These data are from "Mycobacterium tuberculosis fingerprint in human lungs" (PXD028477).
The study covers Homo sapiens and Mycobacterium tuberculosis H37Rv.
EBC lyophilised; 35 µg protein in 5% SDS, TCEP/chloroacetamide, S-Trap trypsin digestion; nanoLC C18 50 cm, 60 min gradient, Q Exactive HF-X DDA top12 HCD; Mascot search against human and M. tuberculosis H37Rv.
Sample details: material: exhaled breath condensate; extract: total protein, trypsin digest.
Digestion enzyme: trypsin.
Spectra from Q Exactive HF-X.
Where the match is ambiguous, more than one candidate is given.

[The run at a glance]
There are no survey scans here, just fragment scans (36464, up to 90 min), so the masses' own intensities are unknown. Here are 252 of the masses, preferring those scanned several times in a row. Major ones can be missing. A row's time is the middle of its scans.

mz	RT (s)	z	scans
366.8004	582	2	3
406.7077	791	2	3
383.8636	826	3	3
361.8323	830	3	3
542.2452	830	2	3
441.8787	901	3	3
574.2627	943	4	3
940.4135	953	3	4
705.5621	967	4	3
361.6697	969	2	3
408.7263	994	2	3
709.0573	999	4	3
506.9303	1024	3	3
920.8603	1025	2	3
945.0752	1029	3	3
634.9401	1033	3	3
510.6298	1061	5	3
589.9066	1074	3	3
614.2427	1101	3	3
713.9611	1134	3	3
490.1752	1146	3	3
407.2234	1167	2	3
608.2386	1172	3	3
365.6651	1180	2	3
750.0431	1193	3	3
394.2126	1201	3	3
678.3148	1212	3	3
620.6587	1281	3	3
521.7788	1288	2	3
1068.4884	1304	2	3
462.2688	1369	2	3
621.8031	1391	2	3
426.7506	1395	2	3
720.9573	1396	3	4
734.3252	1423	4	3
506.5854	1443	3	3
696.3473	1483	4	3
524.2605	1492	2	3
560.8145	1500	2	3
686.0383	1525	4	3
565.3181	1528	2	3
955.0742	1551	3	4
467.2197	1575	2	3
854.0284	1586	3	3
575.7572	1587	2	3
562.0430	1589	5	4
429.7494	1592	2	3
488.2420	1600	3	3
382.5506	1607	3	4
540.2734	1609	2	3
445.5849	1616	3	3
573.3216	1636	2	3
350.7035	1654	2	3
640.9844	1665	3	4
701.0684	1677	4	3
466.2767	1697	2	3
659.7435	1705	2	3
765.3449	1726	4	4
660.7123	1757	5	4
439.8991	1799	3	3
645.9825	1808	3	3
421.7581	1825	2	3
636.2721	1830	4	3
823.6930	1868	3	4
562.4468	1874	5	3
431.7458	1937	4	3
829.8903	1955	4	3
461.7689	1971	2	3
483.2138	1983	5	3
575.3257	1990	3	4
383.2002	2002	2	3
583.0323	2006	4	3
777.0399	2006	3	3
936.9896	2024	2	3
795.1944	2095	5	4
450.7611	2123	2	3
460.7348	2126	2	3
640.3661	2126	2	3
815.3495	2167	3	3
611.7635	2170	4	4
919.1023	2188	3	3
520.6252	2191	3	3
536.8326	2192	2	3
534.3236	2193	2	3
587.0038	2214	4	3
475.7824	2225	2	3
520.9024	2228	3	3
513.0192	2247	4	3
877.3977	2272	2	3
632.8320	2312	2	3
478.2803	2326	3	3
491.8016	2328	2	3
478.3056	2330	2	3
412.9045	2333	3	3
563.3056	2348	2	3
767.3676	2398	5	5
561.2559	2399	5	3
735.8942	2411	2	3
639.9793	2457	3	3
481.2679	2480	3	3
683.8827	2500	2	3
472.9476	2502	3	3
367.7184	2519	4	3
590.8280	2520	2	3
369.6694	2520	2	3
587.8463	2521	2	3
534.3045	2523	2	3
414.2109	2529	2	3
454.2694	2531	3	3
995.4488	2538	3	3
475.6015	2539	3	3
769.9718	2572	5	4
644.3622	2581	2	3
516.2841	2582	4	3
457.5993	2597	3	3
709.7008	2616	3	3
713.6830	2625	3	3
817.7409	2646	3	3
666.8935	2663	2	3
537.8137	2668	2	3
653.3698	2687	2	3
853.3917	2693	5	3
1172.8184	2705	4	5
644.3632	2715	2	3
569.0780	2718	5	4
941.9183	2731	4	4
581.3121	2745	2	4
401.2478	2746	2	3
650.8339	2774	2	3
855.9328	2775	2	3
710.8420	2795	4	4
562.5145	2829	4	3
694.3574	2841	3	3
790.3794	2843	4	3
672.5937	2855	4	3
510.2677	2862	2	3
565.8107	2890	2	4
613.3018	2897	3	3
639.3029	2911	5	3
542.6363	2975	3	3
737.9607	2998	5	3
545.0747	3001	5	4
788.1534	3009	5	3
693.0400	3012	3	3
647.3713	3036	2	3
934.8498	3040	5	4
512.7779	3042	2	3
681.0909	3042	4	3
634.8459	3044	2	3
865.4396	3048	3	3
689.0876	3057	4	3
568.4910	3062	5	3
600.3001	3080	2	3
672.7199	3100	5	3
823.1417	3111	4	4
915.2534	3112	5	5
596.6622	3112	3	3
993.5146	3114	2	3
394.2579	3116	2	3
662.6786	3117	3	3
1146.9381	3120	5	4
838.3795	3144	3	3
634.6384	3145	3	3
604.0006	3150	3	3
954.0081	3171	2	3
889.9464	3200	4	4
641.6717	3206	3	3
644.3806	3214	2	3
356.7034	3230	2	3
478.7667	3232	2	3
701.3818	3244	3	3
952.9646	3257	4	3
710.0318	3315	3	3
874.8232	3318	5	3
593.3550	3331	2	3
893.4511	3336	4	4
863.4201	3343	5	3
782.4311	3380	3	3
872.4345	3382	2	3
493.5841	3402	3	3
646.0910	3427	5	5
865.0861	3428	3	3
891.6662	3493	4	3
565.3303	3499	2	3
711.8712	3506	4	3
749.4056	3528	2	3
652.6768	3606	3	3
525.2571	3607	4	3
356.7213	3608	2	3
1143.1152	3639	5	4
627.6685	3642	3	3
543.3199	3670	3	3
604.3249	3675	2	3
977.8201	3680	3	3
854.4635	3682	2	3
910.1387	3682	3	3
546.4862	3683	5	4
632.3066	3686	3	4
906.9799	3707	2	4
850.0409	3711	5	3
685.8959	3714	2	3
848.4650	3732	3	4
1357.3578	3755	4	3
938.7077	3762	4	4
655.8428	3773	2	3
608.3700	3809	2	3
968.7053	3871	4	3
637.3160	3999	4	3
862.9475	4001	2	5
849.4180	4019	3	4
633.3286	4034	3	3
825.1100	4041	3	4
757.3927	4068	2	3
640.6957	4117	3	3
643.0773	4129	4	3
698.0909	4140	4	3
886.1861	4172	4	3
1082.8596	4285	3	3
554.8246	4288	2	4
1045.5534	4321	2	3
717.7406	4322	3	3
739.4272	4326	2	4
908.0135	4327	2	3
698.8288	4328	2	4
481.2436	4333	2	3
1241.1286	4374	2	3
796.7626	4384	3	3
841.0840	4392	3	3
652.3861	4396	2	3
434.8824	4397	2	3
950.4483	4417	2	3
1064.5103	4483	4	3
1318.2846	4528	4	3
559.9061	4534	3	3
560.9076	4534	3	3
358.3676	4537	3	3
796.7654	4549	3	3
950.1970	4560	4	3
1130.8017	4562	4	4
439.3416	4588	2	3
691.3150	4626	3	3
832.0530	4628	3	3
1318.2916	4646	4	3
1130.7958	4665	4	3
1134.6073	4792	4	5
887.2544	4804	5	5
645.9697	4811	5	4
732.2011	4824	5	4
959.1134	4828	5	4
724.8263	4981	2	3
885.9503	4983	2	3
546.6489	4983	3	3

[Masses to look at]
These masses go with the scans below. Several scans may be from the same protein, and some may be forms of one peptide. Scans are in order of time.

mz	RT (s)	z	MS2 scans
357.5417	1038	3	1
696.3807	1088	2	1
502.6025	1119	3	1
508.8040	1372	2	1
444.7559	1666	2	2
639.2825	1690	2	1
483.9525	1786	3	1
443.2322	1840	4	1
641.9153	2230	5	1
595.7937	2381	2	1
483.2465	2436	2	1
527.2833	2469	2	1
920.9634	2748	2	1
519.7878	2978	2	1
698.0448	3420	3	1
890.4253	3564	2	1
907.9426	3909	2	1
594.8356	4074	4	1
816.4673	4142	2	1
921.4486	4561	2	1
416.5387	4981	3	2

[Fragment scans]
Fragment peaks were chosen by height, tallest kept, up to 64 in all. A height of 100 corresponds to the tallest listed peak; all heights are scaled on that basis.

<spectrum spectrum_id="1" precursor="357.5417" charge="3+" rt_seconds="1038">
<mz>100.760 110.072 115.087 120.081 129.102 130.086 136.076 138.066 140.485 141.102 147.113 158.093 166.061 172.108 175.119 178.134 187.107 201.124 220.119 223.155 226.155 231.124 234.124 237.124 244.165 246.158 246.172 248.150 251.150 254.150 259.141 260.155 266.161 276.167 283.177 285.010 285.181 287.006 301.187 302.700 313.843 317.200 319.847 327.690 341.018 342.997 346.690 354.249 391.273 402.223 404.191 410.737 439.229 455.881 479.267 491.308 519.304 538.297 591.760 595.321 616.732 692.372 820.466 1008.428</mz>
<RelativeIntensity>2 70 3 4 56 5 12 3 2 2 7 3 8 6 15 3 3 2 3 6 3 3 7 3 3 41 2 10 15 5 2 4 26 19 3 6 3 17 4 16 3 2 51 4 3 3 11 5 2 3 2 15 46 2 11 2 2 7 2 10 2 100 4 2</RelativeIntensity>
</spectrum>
Assigned peaks: y1 (175.12); y2 (276.17); y3 (439.23); y3²⁺ (220.12); y4 (538.30); y5 (595.32); y6 (692.37); y6²⁺ (346.69); y7 (820.47); y7²⁺ (410.74); y8²⁺ (479.27); y8³⁺ (319.85); b2 (251.15); y1-NH3 (158.09); y2-NH3 (259.14); y7-NH3²⁺ (402.22); a2 (223.16); int. KP (226.16); int. PGV (254.15); int. HK (266.16); int. KPG (283.18); H immonium (110.07); Y immonium (136.08)
Proposed sequence: LHKPGVYTR [0.99]
Source protein: Hepatocyte growth factor activator serine protease (HGFAC, Q04756)

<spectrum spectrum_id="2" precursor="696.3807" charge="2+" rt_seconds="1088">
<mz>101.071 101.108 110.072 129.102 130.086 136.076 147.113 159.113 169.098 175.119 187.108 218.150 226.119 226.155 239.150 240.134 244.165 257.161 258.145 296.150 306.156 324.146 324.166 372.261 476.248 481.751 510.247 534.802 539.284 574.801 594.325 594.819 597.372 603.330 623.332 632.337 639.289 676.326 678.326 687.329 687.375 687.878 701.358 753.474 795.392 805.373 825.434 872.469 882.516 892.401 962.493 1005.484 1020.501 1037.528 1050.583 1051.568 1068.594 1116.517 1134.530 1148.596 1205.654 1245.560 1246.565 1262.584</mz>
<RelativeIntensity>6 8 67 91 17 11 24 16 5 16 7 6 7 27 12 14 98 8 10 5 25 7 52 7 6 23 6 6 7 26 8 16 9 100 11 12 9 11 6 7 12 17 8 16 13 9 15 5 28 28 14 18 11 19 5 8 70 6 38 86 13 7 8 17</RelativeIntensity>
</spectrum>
Assigned peaks: y1 (147.11); y2 (244.17); y3 (372.26); y5 (597.37); y6 (753.47); y7 (882.52); y8 (1068.59); y8²⁺ (534.80); y9 (1205.65); y9²⁺ (603.33); b2 (187.11); b3 (324.17); b4 (510.25); b5 (639.29); b6 (795.39); b8 (1020.50); b9 (1148.60); b9²⁺ (574.80); b10²⁺ (623.33); y1-H2O (129.10); y1-NH3 (130.09); y2-H2O (226.16); y8-H2O (1050.58); y8-NH3 (1051.57); y9-H2O²⁺ (594.33); y9-NH3²⁺ (594.82); b2-H2O (169.10); b3-H2O (306.16); a2 (159.11); p-H2O²⁺ (687.38); int. PQ (226.12); int. QK (257.16); int. HW-CO (296.15); int. HW (324.15); Q immonium (101.07); K immonium (101.11); H immonium (110.07); p-H2O²⁺ 13C (687.88)
Proposed sequence: SVHWERPQKPK [0.99]
Source protein: Alpha-2-macroglobulin (A2M, P01023)

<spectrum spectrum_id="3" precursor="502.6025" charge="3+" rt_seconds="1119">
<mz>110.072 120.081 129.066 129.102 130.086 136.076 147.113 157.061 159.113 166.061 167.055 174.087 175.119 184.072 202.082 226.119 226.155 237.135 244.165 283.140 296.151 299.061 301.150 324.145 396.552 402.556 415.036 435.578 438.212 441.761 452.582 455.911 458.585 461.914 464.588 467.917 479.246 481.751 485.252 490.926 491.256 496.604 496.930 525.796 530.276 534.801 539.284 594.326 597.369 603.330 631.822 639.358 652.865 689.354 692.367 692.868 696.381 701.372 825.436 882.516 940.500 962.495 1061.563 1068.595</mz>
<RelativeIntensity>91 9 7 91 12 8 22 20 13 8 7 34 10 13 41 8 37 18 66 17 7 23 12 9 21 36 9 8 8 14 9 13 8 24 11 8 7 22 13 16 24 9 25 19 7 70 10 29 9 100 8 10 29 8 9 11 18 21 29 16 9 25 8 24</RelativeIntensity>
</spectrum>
Relative to scan 2, this peptide measures about 114.04 Da heavier. Recurring here: that scan's y1, y2, y5, y7, y8, y8²⁺ and y9²⁺. Shifted by that mass, divided by the ion's charge: that scan's b2 to 301.15 (b3 here), b3 to 438.21 (b4 here), b9²⁺ to 631.82 (b10²⁺ here).
Assigned peaks: y1 (147.11); y2 (244.17); y5 (597.37); y7 (882.52); y7²⁺ (441.76); y8 (1068.60); y8²⁺ (534.80); y9²⁺ (603.33); y9³⁺ (402.56); y10²⁺ (652.87); y10³⁺ (435.58); y11²⁺ (696.38); y11³⁺ (464.59); b2 (202.08); b3 (301.15); b4 (438.21); b10²⁺ (631.82); y1-H2O (129.10); y1-NH3 (130.09); y2-H2O (226.16); y8-H2O²⁺ (525.80); y9-H2O²⁺ (594.33); b2-H2O (184.07); b3-H2O (283.14); a2 (174.09); p-H2O³⁺ (496.60); p-NH3³⁺ (496.93); int. PQ (226.12); int. VH (237.14); int. HW-CO (296.15); int. HW (324.15); H immonium (110.07)
Proposed sequence: NSVHWERPQKPK [0.99]
Source protein: Alpha-2-macroglobulin (A2M, P01023)

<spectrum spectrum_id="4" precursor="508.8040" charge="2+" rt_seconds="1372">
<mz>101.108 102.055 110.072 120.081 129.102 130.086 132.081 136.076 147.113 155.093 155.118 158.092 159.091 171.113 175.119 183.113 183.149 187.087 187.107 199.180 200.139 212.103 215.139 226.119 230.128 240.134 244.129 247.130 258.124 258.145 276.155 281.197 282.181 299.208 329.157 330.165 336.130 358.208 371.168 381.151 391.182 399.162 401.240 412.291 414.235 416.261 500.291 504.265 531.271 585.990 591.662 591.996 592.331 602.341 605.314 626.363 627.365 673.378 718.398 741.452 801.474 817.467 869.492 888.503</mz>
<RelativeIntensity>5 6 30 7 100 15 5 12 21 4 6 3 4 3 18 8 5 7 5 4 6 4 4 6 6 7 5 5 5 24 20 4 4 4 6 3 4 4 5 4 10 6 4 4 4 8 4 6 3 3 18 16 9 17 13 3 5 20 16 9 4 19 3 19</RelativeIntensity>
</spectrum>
Assigned peaks: y1 (147.11); y2 (276.16); y3 (391.18); y4 (504.27); y5 (605.31); y6 (718.40); y7 (817.47); y8 (888.50); b2 (200.14); b3 (299.21); b4 (412.29); b7 (741.45); y1-H2O (129.10); y1-NH3 (130.09); y2-H2O (258.15); b2-NH3 (183.11); b3-H2O (281.20); b3-NH3 (282.18); a1 (101.11); p-NH3²⁺ (500.29); int. TID (330.17); E immonium (102.06)
Proposed sequence: KAVLTIDEK [0.99]
Source protein: Alpha-1-antitrypsin (SERPINA1, P01009)

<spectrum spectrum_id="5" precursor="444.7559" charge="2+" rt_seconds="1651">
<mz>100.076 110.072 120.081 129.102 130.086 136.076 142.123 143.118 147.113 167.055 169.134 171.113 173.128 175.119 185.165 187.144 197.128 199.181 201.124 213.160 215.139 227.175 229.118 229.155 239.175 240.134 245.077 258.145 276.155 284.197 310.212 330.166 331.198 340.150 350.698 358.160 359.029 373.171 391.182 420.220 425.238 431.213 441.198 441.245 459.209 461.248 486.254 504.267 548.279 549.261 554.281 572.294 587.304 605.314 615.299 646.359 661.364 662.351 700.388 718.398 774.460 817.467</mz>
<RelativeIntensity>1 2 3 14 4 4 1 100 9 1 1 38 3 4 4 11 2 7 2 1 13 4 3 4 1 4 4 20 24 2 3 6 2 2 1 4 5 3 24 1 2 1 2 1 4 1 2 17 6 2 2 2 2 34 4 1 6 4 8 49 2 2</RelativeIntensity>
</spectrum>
Compared with scan 4, the neutral mass is about 128.10 Da lighter. Recurring here: scan 4's y1, y2, y3, y4, y5, y6 and y7. Moved by the same mass: scan 4's b3 to 171.11 (b2 here), b4 to 284.20 (b3 here).
Assigned peaks: y1 (147.11); y2 (276.16); y3 (391.18); y4 (504.27); y5 (605.31); y6 (718.40); y7 (817.47); b2 (171.11); b3 (284.20); y1-H2O (129.10); y1-NH3 (130.09); y2-H2O (258.15); y3-H2O (373.17); y4-H2O (486.25); y5-H2O (587.30); y6-H2O (700.39); y6-H2O²⁺ (350.70); a2 (143.12); int. VL-CO (185.17); int. LT-CO (187.14); int. LT-H2O (197.13); int. ID-CO (201.12); int. VL (213.16); int. LT (215.14); int. ID (229.12); int. DE (245.08); int. TID (330.17); int. IDE-H2O (340.15); int. IDE (358.16); int. TIDE (459.21)
Proposed sequence: AVLTIDEK [0.99]
Source protein: Alpha-1-antitrypsin (SERPINA1, P01009) (or a close relative)

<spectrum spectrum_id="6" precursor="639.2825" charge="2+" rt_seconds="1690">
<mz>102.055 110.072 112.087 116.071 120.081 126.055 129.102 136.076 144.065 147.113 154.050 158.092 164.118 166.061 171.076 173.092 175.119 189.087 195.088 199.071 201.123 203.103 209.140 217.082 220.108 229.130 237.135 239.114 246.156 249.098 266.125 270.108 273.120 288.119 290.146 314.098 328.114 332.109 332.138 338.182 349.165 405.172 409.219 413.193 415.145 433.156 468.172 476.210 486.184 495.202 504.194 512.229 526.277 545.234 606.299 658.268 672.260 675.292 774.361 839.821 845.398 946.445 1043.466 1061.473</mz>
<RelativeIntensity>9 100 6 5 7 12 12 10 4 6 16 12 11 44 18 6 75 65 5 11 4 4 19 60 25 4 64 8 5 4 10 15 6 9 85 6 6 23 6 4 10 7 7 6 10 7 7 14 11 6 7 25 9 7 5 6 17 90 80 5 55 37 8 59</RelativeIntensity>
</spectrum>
Assigned peaks: y1 (175.12); y2 (246.16); y3 (349.17); y4 (512.23); y5 (675.29); y6 (774.36); y7 (845.40); y8 (946.45); y9 (1061.47); b2 (217.08); b3 (332.11); b4 (433.16); b5 (504.19); y1-NH3 (158.09); y2-NH3 (229.13); y3-NH3 (332.14); y4-NH3 (495.20); y5-NH3 (658.27); y9-H2O (1043.47); b2-H2O (199.07); b3-H2O (314.10); b4-H2O (415.15); b5-H2O (486.18); a2 (189.09); int. TA (173.09); int. DTA-H2O (270.11); int. DTA (288.12); E immonium (102.06); R-NH3 immonium (112.09); Y immonium (136.08)
Proposed sequence: SEDTAVYYCAR [0.90]
Source protein: Immunoglobulin heavy variable 1-69 (IGHV1-69, P01742) (or a close relative)

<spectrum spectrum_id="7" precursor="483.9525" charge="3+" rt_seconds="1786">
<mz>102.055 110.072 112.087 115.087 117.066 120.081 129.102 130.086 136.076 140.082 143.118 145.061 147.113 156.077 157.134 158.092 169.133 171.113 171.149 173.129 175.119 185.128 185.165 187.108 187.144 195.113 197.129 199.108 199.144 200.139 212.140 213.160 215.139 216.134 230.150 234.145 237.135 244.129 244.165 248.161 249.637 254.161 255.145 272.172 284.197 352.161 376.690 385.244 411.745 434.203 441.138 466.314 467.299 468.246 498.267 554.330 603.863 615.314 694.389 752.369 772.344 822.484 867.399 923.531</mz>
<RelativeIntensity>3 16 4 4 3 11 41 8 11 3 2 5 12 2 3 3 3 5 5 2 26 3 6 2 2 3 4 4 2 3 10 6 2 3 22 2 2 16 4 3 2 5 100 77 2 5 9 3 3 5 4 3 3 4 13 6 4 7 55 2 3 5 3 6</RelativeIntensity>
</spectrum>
Assigned peaks: y1 (175.12); y2 (272.17); y4 (498.27); y4²⁺ (249.64); y6 (694.39); y7 (822.48); y7²⁺ (411.75); y8 (923.53); y10²⁺ (554.33); y11²⁺ (603.86); b2 (145.06); b3 (244.13); y1-NH3 (158.09); y2-H2O (254.16); y2-NH3 (255.15); a2 (117.07); a3 (216.13); int. VA-CO (143.12); int. AL-CO (157.13); int. PV-CO (169.13); int. VA (171.11); int. VV-CO (171.15); int. AL (185.13); int. LT-CO (187.14); int. PV (197.13); int. VV (199.14); int. TK-H2O (212.14); int. LT (215.14); int. TK (230.15); int. VAL (284.20); int. VALT (385.24); E immonium (102.06); R-NH3 immonium (112.09)
Proposed sequence: SGVVALTKPVPEPR [0.99]
Source protein: Isoform C of Fibulin-1 (FBLN1, P23142-4)

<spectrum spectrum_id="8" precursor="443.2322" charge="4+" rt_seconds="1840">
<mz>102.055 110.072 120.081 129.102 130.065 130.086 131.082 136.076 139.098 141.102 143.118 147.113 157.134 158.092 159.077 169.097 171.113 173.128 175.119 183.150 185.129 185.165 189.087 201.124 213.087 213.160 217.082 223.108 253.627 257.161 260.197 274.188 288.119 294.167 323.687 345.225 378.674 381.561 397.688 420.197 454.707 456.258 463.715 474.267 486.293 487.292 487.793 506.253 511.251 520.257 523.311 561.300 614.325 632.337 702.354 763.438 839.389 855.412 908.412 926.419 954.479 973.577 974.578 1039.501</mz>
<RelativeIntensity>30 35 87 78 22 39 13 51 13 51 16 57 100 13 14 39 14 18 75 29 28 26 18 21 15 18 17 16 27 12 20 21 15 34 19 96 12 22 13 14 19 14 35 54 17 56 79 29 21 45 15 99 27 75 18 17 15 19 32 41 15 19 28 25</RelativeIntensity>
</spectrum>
Assigned peaks: y1 (175.12); y2 (274.19); y3 (345.23); y4 (474.27); y5 (561.30); y6 (632.34); b7 (839.39); b7²⁺ (420.20); b8 (926.42); b8²⁺ (463.72); b9 (1039.50); b9²⁺ (520.26); y1-NH3 (158.09); y2-NH3 (257.16); y4-H2O (456.26); y6-H2O (614.33); b8-H2O (908.41); b8-H2O²⁺ (454.71); b9-H2O²⁺ (511.25); int. ASE (288.12); E immonium (102.06); H immonium (110.07)
Proposed sequence: SKDHEELSLVASEAVR [0.98]
Source protein: Carboxypeptidase B2 (CPB2, Q96IY4)

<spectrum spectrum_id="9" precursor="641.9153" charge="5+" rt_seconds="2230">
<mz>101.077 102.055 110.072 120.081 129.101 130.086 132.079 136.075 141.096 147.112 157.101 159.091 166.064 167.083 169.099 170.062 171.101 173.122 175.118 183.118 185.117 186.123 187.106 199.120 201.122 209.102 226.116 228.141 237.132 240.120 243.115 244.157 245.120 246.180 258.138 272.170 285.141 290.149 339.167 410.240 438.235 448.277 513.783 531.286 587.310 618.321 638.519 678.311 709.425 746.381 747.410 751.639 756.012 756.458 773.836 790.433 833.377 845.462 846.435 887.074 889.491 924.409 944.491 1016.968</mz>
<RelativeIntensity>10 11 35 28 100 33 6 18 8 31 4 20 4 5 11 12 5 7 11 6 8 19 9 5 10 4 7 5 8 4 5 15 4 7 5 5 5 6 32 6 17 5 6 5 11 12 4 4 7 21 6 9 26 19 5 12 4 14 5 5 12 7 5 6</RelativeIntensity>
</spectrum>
Assigned peaks: none made
Proposed sequence: no reliable match

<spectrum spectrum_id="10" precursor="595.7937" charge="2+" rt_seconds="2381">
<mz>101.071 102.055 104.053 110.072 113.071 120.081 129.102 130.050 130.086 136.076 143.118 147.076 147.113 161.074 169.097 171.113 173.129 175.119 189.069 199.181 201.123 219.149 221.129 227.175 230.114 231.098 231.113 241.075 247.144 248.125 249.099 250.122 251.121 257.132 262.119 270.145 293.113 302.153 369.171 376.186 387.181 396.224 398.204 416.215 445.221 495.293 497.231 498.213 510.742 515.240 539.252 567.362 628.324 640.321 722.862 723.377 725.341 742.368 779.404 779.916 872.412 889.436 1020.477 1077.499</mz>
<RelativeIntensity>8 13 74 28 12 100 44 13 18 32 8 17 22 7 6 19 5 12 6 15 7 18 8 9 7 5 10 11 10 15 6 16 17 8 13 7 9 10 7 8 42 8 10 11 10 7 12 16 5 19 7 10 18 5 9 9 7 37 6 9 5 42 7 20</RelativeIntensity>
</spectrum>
Assigned peaks: y1 (147.11); y2 (250.12); y3 (387.18); y4 (515.24); y5 (628.32); y6 (742.37); y7 (889.44); y7²⁺ (445.22); y8 (1020.48); y8²⁺ (510.74); y9 (1077.50); y9²⁺ (539.25); b2 (171.11); b3 (302.15); y1-H2O (129.10); y1-NH3 (130.09); y3-H2O (369.17); y4-H2O (497.23); y4-NH3 (498.21); y6-NH3 (725.34); y7-NH3 (872.41); a2 (143.12); int. GM-CO (161.07); int. GM (189.07); int. HC (241.08); int. FN (262.12); Q immonium (101.07); M immonium (104.05); H immonium (110.07); F immonium (120.08)
Proposed sequence: LGMFNIQHCK [0.99]
Source protein: Alpha-1-antitrypsin (SERPINA1, P01009)

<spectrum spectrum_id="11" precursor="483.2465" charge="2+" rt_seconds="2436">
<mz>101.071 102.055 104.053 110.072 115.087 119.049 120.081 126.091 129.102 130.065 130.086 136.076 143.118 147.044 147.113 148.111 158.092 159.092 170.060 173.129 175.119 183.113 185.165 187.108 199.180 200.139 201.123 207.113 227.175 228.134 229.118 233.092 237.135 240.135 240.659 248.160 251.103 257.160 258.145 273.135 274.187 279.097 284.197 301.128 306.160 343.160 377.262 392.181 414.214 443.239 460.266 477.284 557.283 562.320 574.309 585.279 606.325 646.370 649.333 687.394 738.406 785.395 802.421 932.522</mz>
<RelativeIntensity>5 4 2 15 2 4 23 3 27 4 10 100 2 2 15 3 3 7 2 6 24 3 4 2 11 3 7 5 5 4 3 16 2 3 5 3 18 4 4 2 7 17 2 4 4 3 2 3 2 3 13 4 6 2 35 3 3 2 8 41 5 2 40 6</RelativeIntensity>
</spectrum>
Assigned peaks: y1 (175.12); y2 (274.19); y3 (460.27); y4 (574.31); y5 (687.39); y6 (802.42); b2 (279.10); b3 (392.18); y1-NH3 (158.09); y2-NH3 (257.16); y3-NH3 (443.24); y4-NH3 (557.28); y6-NH3 (785.40); a2 (251.10); int. IN-CO (200.14); int. DI-CO (201.12); int. IN (228.13); int. DI (229.12); int. NW-CO (273.14); int. NW (301.13); int. DIN (343.16); int. INW (414.21); Y immonium (136.08); W immonium (159.09)
Proposed sequence: YDINWVR [0.99]
Source protein: Immunoglobulin heavy variable 1-8 (IGHV1-8, P0DP01)

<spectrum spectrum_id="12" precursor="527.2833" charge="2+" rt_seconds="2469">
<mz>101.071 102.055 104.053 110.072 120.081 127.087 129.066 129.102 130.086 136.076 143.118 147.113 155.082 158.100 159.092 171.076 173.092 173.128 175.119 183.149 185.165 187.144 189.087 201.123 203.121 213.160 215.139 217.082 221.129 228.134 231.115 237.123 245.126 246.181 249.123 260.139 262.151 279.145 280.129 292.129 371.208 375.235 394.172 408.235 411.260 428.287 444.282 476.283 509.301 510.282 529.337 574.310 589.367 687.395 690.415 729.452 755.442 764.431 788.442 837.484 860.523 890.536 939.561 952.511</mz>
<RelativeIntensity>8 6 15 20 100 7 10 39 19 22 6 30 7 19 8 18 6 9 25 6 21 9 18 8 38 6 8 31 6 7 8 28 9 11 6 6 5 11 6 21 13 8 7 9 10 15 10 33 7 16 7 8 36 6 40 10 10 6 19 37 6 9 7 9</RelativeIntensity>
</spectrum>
Assigned peaks: y1 (175.12); y2 (262.15); y3 (375.24); y4 (476.28); y5 (589.37); y6 (690.42); y7 (837.48); y8 (952.51); b2 (217.08); y2-NH3 (245.13); a2 (189.09); F immonium (120.08)
Proposed sequence: TDFTLTISR [0.99]
Source protein: Immunoglobulin kappa variable 3-20 (IGKV3-20, P01619) (or a close relative)

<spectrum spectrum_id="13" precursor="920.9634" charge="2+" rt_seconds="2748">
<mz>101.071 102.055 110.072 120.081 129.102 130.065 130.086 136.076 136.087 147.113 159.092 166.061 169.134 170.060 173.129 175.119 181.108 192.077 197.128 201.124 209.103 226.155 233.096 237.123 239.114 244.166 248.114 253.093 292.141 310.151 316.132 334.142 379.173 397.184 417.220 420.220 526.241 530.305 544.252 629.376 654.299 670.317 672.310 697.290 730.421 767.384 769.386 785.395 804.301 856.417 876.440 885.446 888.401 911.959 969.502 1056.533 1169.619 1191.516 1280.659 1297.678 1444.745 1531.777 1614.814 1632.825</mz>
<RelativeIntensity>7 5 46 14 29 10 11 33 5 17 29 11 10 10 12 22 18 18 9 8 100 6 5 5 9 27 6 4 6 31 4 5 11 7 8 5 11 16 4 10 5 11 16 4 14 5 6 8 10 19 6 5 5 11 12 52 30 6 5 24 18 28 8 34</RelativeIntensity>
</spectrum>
Assigned peaks: y1 (175.12); y4 (420.22); y6 (670.32); y7 (769.39); y8 (856.42); y9 (969.50); y10 (1056.53); y11 (1169.62); y12 (1297.68); y13 (1444.75); y14 (1531.78); y15 (1632.83); y16²⁺ (885.45); b2 (209.10); b3 (310.15); b4 (397.18); b5 (544.25); b6 (672.31); b7 (785.40); y12-NH3 (1280.66); y15-H2O (1614.81); y16-H2O²⁺ (876.44); b3-H2O (292.14); b4-H2O (379.17); b5-H2O (526.24); b6-H2O (654.30); b7-H2O (767.38); a2 (181.11); p-H2O²⁺ (911.96); int. IS-CO (173.13); int. IS (201.12); int. HT (239.11); Q immonium (101.07); H immonium (110.07); F immonium (120.08); Y immonium (136.08)
Proposed sequence: AHTSFQISLSVSYTGSR [0.99]
Source protein: Alpha-2-macroglobulin (A2M, P01023)

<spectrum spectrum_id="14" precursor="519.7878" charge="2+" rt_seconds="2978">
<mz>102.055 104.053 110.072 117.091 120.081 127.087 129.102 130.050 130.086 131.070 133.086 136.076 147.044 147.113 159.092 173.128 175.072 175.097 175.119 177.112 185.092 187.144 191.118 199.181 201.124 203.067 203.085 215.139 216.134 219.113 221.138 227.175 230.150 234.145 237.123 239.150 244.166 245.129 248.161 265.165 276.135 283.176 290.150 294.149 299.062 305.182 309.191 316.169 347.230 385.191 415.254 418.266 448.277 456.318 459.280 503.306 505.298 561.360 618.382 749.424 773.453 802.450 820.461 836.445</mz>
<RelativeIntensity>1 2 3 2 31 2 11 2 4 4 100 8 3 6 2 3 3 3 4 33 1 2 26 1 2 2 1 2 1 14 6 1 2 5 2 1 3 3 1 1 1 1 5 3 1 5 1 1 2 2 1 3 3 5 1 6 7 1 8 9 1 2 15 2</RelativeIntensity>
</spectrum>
Assigned peaks: y1 (147.11); y2 (248.16); y3 (305.18); y4 (418.27); y5 (505.30); y6 (618.38); y7 (749.42); y8 (820.46); b2 (219.11); b3 (290.15); y1-H2O (129.10); y1-NH3 (130.09); y2-H2O (230.15); y8-H2O (802.45); a2 (191.12); int. AML (316.17); M immonium (104.05); F immonium (120.08)
Proposed sequence: AFAMLSLGTK [0.99]
Source protein: Alpha-1-antitrypsin (SERPINA1, P01009) (or a close relative)

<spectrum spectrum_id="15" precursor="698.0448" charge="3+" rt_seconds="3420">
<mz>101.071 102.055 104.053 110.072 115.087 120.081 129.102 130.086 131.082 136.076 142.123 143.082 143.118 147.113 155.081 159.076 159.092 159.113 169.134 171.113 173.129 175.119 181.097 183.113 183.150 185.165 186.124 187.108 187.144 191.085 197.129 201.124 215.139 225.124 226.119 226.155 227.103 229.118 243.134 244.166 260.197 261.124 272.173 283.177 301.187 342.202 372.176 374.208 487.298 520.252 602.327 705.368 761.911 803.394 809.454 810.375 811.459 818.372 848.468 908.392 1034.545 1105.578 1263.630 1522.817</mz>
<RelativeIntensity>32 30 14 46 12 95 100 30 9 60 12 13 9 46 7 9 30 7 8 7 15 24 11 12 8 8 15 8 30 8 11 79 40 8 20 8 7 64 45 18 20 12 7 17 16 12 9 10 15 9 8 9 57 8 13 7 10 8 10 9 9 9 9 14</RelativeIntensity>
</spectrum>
Assigned peaks: none made
Proposed sequence: not identified

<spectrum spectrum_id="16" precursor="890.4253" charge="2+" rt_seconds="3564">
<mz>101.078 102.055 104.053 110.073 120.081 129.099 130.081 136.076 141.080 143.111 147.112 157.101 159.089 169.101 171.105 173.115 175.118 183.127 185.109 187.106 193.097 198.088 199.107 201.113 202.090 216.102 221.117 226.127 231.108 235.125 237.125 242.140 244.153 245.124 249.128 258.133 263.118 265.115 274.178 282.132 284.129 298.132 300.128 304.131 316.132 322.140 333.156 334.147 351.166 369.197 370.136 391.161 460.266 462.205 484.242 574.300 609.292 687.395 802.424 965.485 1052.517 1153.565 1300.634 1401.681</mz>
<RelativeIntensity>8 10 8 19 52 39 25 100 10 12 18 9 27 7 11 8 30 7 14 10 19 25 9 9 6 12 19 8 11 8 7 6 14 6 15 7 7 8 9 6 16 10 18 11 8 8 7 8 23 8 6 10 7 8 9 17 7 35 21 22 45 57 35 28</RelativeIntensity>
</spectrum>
Compared with scan 11, the neutral mass is about 814.36 Da heavier. The peaks in common include scan 11's y1, y3, y5 and y6.
Assigned peaks: y1 (175.12); y3 (460.27); y5 (687.40); y6 (802.42); y7 (965.49); y8 (1052.52); y9 (1153.57); y10 (1300.63); y11 (1401.68); b3-H2O (198.09); int. GYT-H2O (304.13); int. GYT (322.14); F immonium (120.08); Y immonium (136.08); W immonium (159.09)
Proposed sequence: ASGYTFTSYDINWVR [0.99]
Source protein: Immunoglobulin heavy variable 1-8 (IGHV1-8, P0DP01)

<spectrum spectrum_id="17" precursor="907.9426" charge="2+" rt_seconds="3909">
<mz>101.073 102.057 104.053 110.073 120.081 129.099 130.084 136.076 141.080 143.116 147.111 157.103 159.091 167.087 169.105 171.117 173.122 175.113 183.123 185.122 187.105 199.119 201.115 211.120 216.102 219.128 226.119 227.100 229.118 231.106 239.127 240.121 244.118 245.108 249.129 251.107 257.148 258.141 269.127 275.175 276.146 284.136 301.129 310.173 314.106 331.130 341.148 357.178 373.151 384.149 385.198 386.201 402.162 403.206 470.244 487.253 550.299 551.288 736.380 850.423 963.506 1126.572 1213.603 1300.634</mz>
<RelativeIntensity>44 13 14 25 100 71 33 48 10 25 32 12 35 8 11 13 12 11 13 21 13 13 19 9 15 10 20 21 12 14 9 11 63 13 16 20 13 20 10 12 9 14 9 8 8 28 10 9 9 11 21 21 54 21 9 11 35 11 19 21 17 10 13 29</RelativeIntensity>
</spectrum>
Assigned peaks: y1 (147.11); y2 (275.18); y4 (550.30); y5 (736.38); y10 (1300.63); b4 (402.16); y3-NH3 (386.20); b3-H2O (269.13); b4-H2O (384.15); int. QDI (357.18); Q immonium (101.07); F immonium (120.08); Y immonium (136.08); W immonium (159.09)
Proposed sequence: ASQDINSYLSWFQQK [0.80]

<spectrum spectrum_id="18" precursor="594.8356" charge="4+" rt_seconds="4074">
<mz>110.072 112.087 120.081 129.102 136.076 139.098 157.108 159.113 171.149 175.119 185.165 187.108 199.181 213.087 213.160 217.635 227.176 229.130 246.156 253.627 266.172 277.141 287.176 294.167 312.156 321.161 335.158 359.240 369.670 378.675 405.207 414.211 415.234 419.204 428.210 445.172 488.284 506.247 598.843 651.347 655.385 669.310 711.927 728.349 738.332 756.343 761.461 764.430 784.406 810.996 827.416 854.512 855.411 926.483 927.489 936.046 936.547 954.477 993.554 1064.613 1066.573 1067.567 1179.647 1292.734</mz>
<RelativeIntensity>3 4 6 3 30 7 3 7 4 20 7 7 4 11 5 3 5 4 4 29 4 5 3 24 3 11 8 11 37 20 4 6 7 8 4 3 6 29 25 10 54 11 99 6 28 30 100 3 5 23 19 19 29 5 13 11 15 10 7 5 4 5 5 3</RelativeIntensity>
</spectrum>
Assigned peaks: none made
Proposed sequence: no reliable match

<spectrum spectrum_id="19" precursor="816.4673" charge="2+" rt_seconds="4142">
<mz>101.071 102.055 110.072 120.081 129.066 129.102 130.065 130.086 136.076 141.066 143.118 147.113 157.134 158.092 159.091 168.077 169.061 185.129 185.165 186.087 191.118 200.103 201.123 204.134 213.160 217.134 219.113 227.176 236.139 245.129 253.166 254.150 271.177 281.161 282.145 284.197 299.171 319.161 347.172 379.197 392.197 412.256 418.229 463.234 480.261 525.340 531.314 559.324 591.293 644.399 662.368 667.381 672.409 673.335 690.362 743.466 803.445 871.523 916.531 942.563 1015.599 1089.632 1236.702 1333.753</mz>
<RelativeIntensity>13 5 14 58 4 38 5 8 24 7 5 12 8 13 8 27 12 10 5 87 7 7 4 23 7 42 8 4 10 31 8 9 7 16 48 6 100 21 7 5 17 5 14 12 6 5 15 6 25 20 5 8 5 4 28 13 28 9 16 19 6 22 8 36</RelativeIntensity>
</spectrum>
Assigned peaks: y1 (147.11); y2 (204.13); y3 (319.16); y4 (418.23); y5 (531.31); y6 (644.40); y7 (743.47); y8 (871.52); y9 (942.56); y10 (1089.63); y11 (1236.70); y12 (1333.75); y12²⁺ (667.38); b2 (186.09); b3 (299.17); b6 (690.36); y1-H2O (129.10); y1-NH3 (130.09); b2-H2O (168.08); b2-NH3 (169.06); b3-H2O (281.16); b3-NH3 (282.15); b4-NH3 (379.20); b6-NH3 (673.34); a1 (101.07); a2 (158.09); a3 (271.18); a6 (662.37); int. VL-CO (185.17); int. FA-CO (191.12); int. AQ (200.10); int. VL (213.16); int. PF-CO (217.13); int. FA (219.11); int. LL (227.18); int. PF (245.13); int. FAQ (347.17); int. PFF (392.20); int. AQVL (412.26); int. PFFA (463.23); int. PFFAQ (591.29); F immonium (120.08)
Proposed sequence: QGIPFFAQVLLVDGK [0.90]
Source protein: Pregnancy zone protein (PZP, P20742)

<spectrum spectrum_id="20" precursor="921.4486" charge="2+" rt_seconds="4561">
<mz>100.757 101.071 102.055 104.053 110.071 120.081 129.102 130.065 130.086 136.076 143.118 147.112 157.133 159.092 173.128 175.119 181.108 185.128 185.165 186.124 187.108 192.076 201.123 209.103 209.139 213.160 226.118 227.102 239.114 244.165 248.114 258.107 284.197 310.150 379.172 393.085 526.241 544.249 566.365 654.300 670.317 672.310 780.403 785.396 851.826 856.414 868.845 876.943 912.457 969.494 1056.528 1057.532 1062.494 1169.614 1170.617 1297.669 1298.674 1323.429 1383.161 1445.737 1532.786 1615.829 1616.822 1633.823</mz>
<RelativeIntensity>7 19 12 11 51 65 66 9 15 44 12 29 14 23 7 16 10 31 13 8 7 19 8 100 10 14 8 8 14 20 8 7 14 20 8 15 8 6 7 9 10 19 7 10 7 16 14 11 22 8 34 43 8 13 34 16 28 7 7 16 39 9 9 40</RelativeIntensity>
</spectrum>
Assigned peaks: y1 (175.12); y6 (670.32); y8 (856.41); y9 (969.49); y10 (1056.53); y11 (1169.61); y12 (1297.67); b2 (209.10); b3 (310.15); b5 (544.25); b6 (672.31); b7 (785.40); b4-H2O (379.17); b5-H2O (526.24); b6-H2O (654.30); a2 (181.11); p-NH3²⁺ (912.46); int. IS-CO (173.13); int. SV (187.11); int. IS (201.12); int. HT (239.11); Q immonium (101.07); H immonium (110.07); F immonium (120.08); Y immonium (136.08); y10 13C (1057.53); y11 13C (1170.62); y12 13C (1298.67)
Proposed sequence: AHTSFQISLSVSYTGSR picked at isotope +1 [0.65]
Source protein: Alpha-2-macroglobulin (A2M, P01023), if the peptide is right

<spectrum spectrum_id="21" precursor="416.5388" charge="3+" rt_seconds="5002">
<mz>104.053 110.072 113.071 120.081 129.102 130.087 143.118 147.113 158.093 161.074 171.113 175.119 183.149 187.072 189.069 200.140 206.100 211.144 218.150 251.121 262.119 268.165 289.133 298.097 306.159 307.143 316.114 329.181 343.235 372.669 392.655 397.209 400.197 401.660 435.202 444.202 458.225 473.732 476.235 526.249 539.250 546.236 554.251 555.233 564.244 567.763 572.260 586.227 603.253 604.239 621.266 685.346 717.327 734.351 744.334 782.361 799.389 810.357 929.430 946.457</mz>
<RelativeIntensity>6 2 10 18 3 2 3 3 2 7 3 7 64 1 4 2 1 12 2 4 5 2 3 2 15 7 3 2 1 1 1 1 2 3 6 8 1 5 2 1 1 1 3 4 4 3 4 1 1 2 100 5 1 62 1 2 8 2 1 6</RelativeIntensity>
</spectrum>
Relative to scan 10, the neutral mass is about 57.02 Da heavier. The peaks in common include that scan's b2 and y1. Moved by the same mass: that scan's y2 to 307.14, y3 to 444.20, y4 to 572.26, y5 to 685.35, y6 to 799.39.
Assigned peaks: y1 (147.11); y2 (307.14); y3 (444.20); y4 (572.26); y5 (685.35); y6 (799.39); y6²⁺ (400.20); y7 (946.46); y7²⁺ (473.73); y8²⁺ (539.25); y9²⁺ (567.76); b2 (171.11); y1-H2O (129.10); y1-NH3 (130.09); y2-H2O (289.13); y4-H2O (554.25); y4-NH3 (555.23); y6-NH3 (782.36); y7-NH3 (929.43); b5-NH3 (546.24); a2 (143.12); M immonium (104.05); H immonium (110.07); F immonium (120.08)
Proposed sequence: LGMFNIQHC[+57.0215]K [0.99]
Source protein: Alpha-1-antitrypsin (SERPINA1, P01009)

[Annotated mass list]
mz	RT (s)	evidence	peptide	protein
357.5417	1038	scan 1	LHKPGVYTR	HGFAC
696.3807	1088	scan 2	SVHWERPQKPK	A2M
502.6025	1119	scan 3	NSVHWERPQKPK	A2M
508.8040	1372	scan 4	KAVLTIDEK	SERPINA1
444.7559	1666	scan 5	AVLTIDEK	SERPINA1 (or a close relative)
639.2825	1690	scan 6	SEDTAVYYCAR	IGHV1-69 (or a close relative)
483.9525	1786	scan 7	SGVVALTKPVPEPR	FBLN1
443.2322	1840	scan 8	SKDHEELSLVASEAVR	CPB2
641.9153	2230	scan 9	unassigned	-
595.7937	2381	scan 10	LGMFNIQHCK	SERPINA1
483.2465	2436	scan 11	YDINWVR	IGHV1-8
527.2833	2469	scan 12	TDFTLTISR	IGKV3-20 (or a close relative)
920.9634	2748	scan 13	AHTSFQISLSVSYTGSR	A2M
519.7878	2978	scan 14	AFAMLSLGTK	SERPINA1 (or a close relative)
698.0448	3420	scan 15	unassigned	-
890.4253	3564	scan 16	ASGYTFTSYDINWVR	IGHV1-8
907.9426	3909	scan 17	ASQDINSYLSWFQQK (uncertain)	-
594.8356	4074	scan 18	unassigned	-
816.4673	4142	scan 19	QGIPFFAQVLLVDGK	PZP
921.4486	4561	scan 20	AHTSFQISLSVSYTGSR picked at isotope +1 (uncertain)	A2M, if the peptide is right
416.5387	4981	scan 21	LGMFNIQHC[+57.0215]K	SERPINA1

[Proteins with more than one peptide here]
- Scans 2, 3 and 13: 3 peptides of Alpha-2-macroglobulin (A2M, P01023). These scans cover residues 1179-1190 and 1357-1373 of its 1474 residues. Scan 20 may belong here too.
- Scans 4, 5, 10, 14 and 21: 4 peptides of Alpha-1-antitrypsin (SERPINA1, P01009). These scans cover residues 84-93, 248-257 and 359-367 of its 418 residues. 2 of the peptides could also come from a close relative.
- Scans 11 and 16: 2 peptides of Immunoglobulin heavy variable 1-8 (IGHV1-8, P0DP01). These scans cover residues 43-57 of its 117 residues.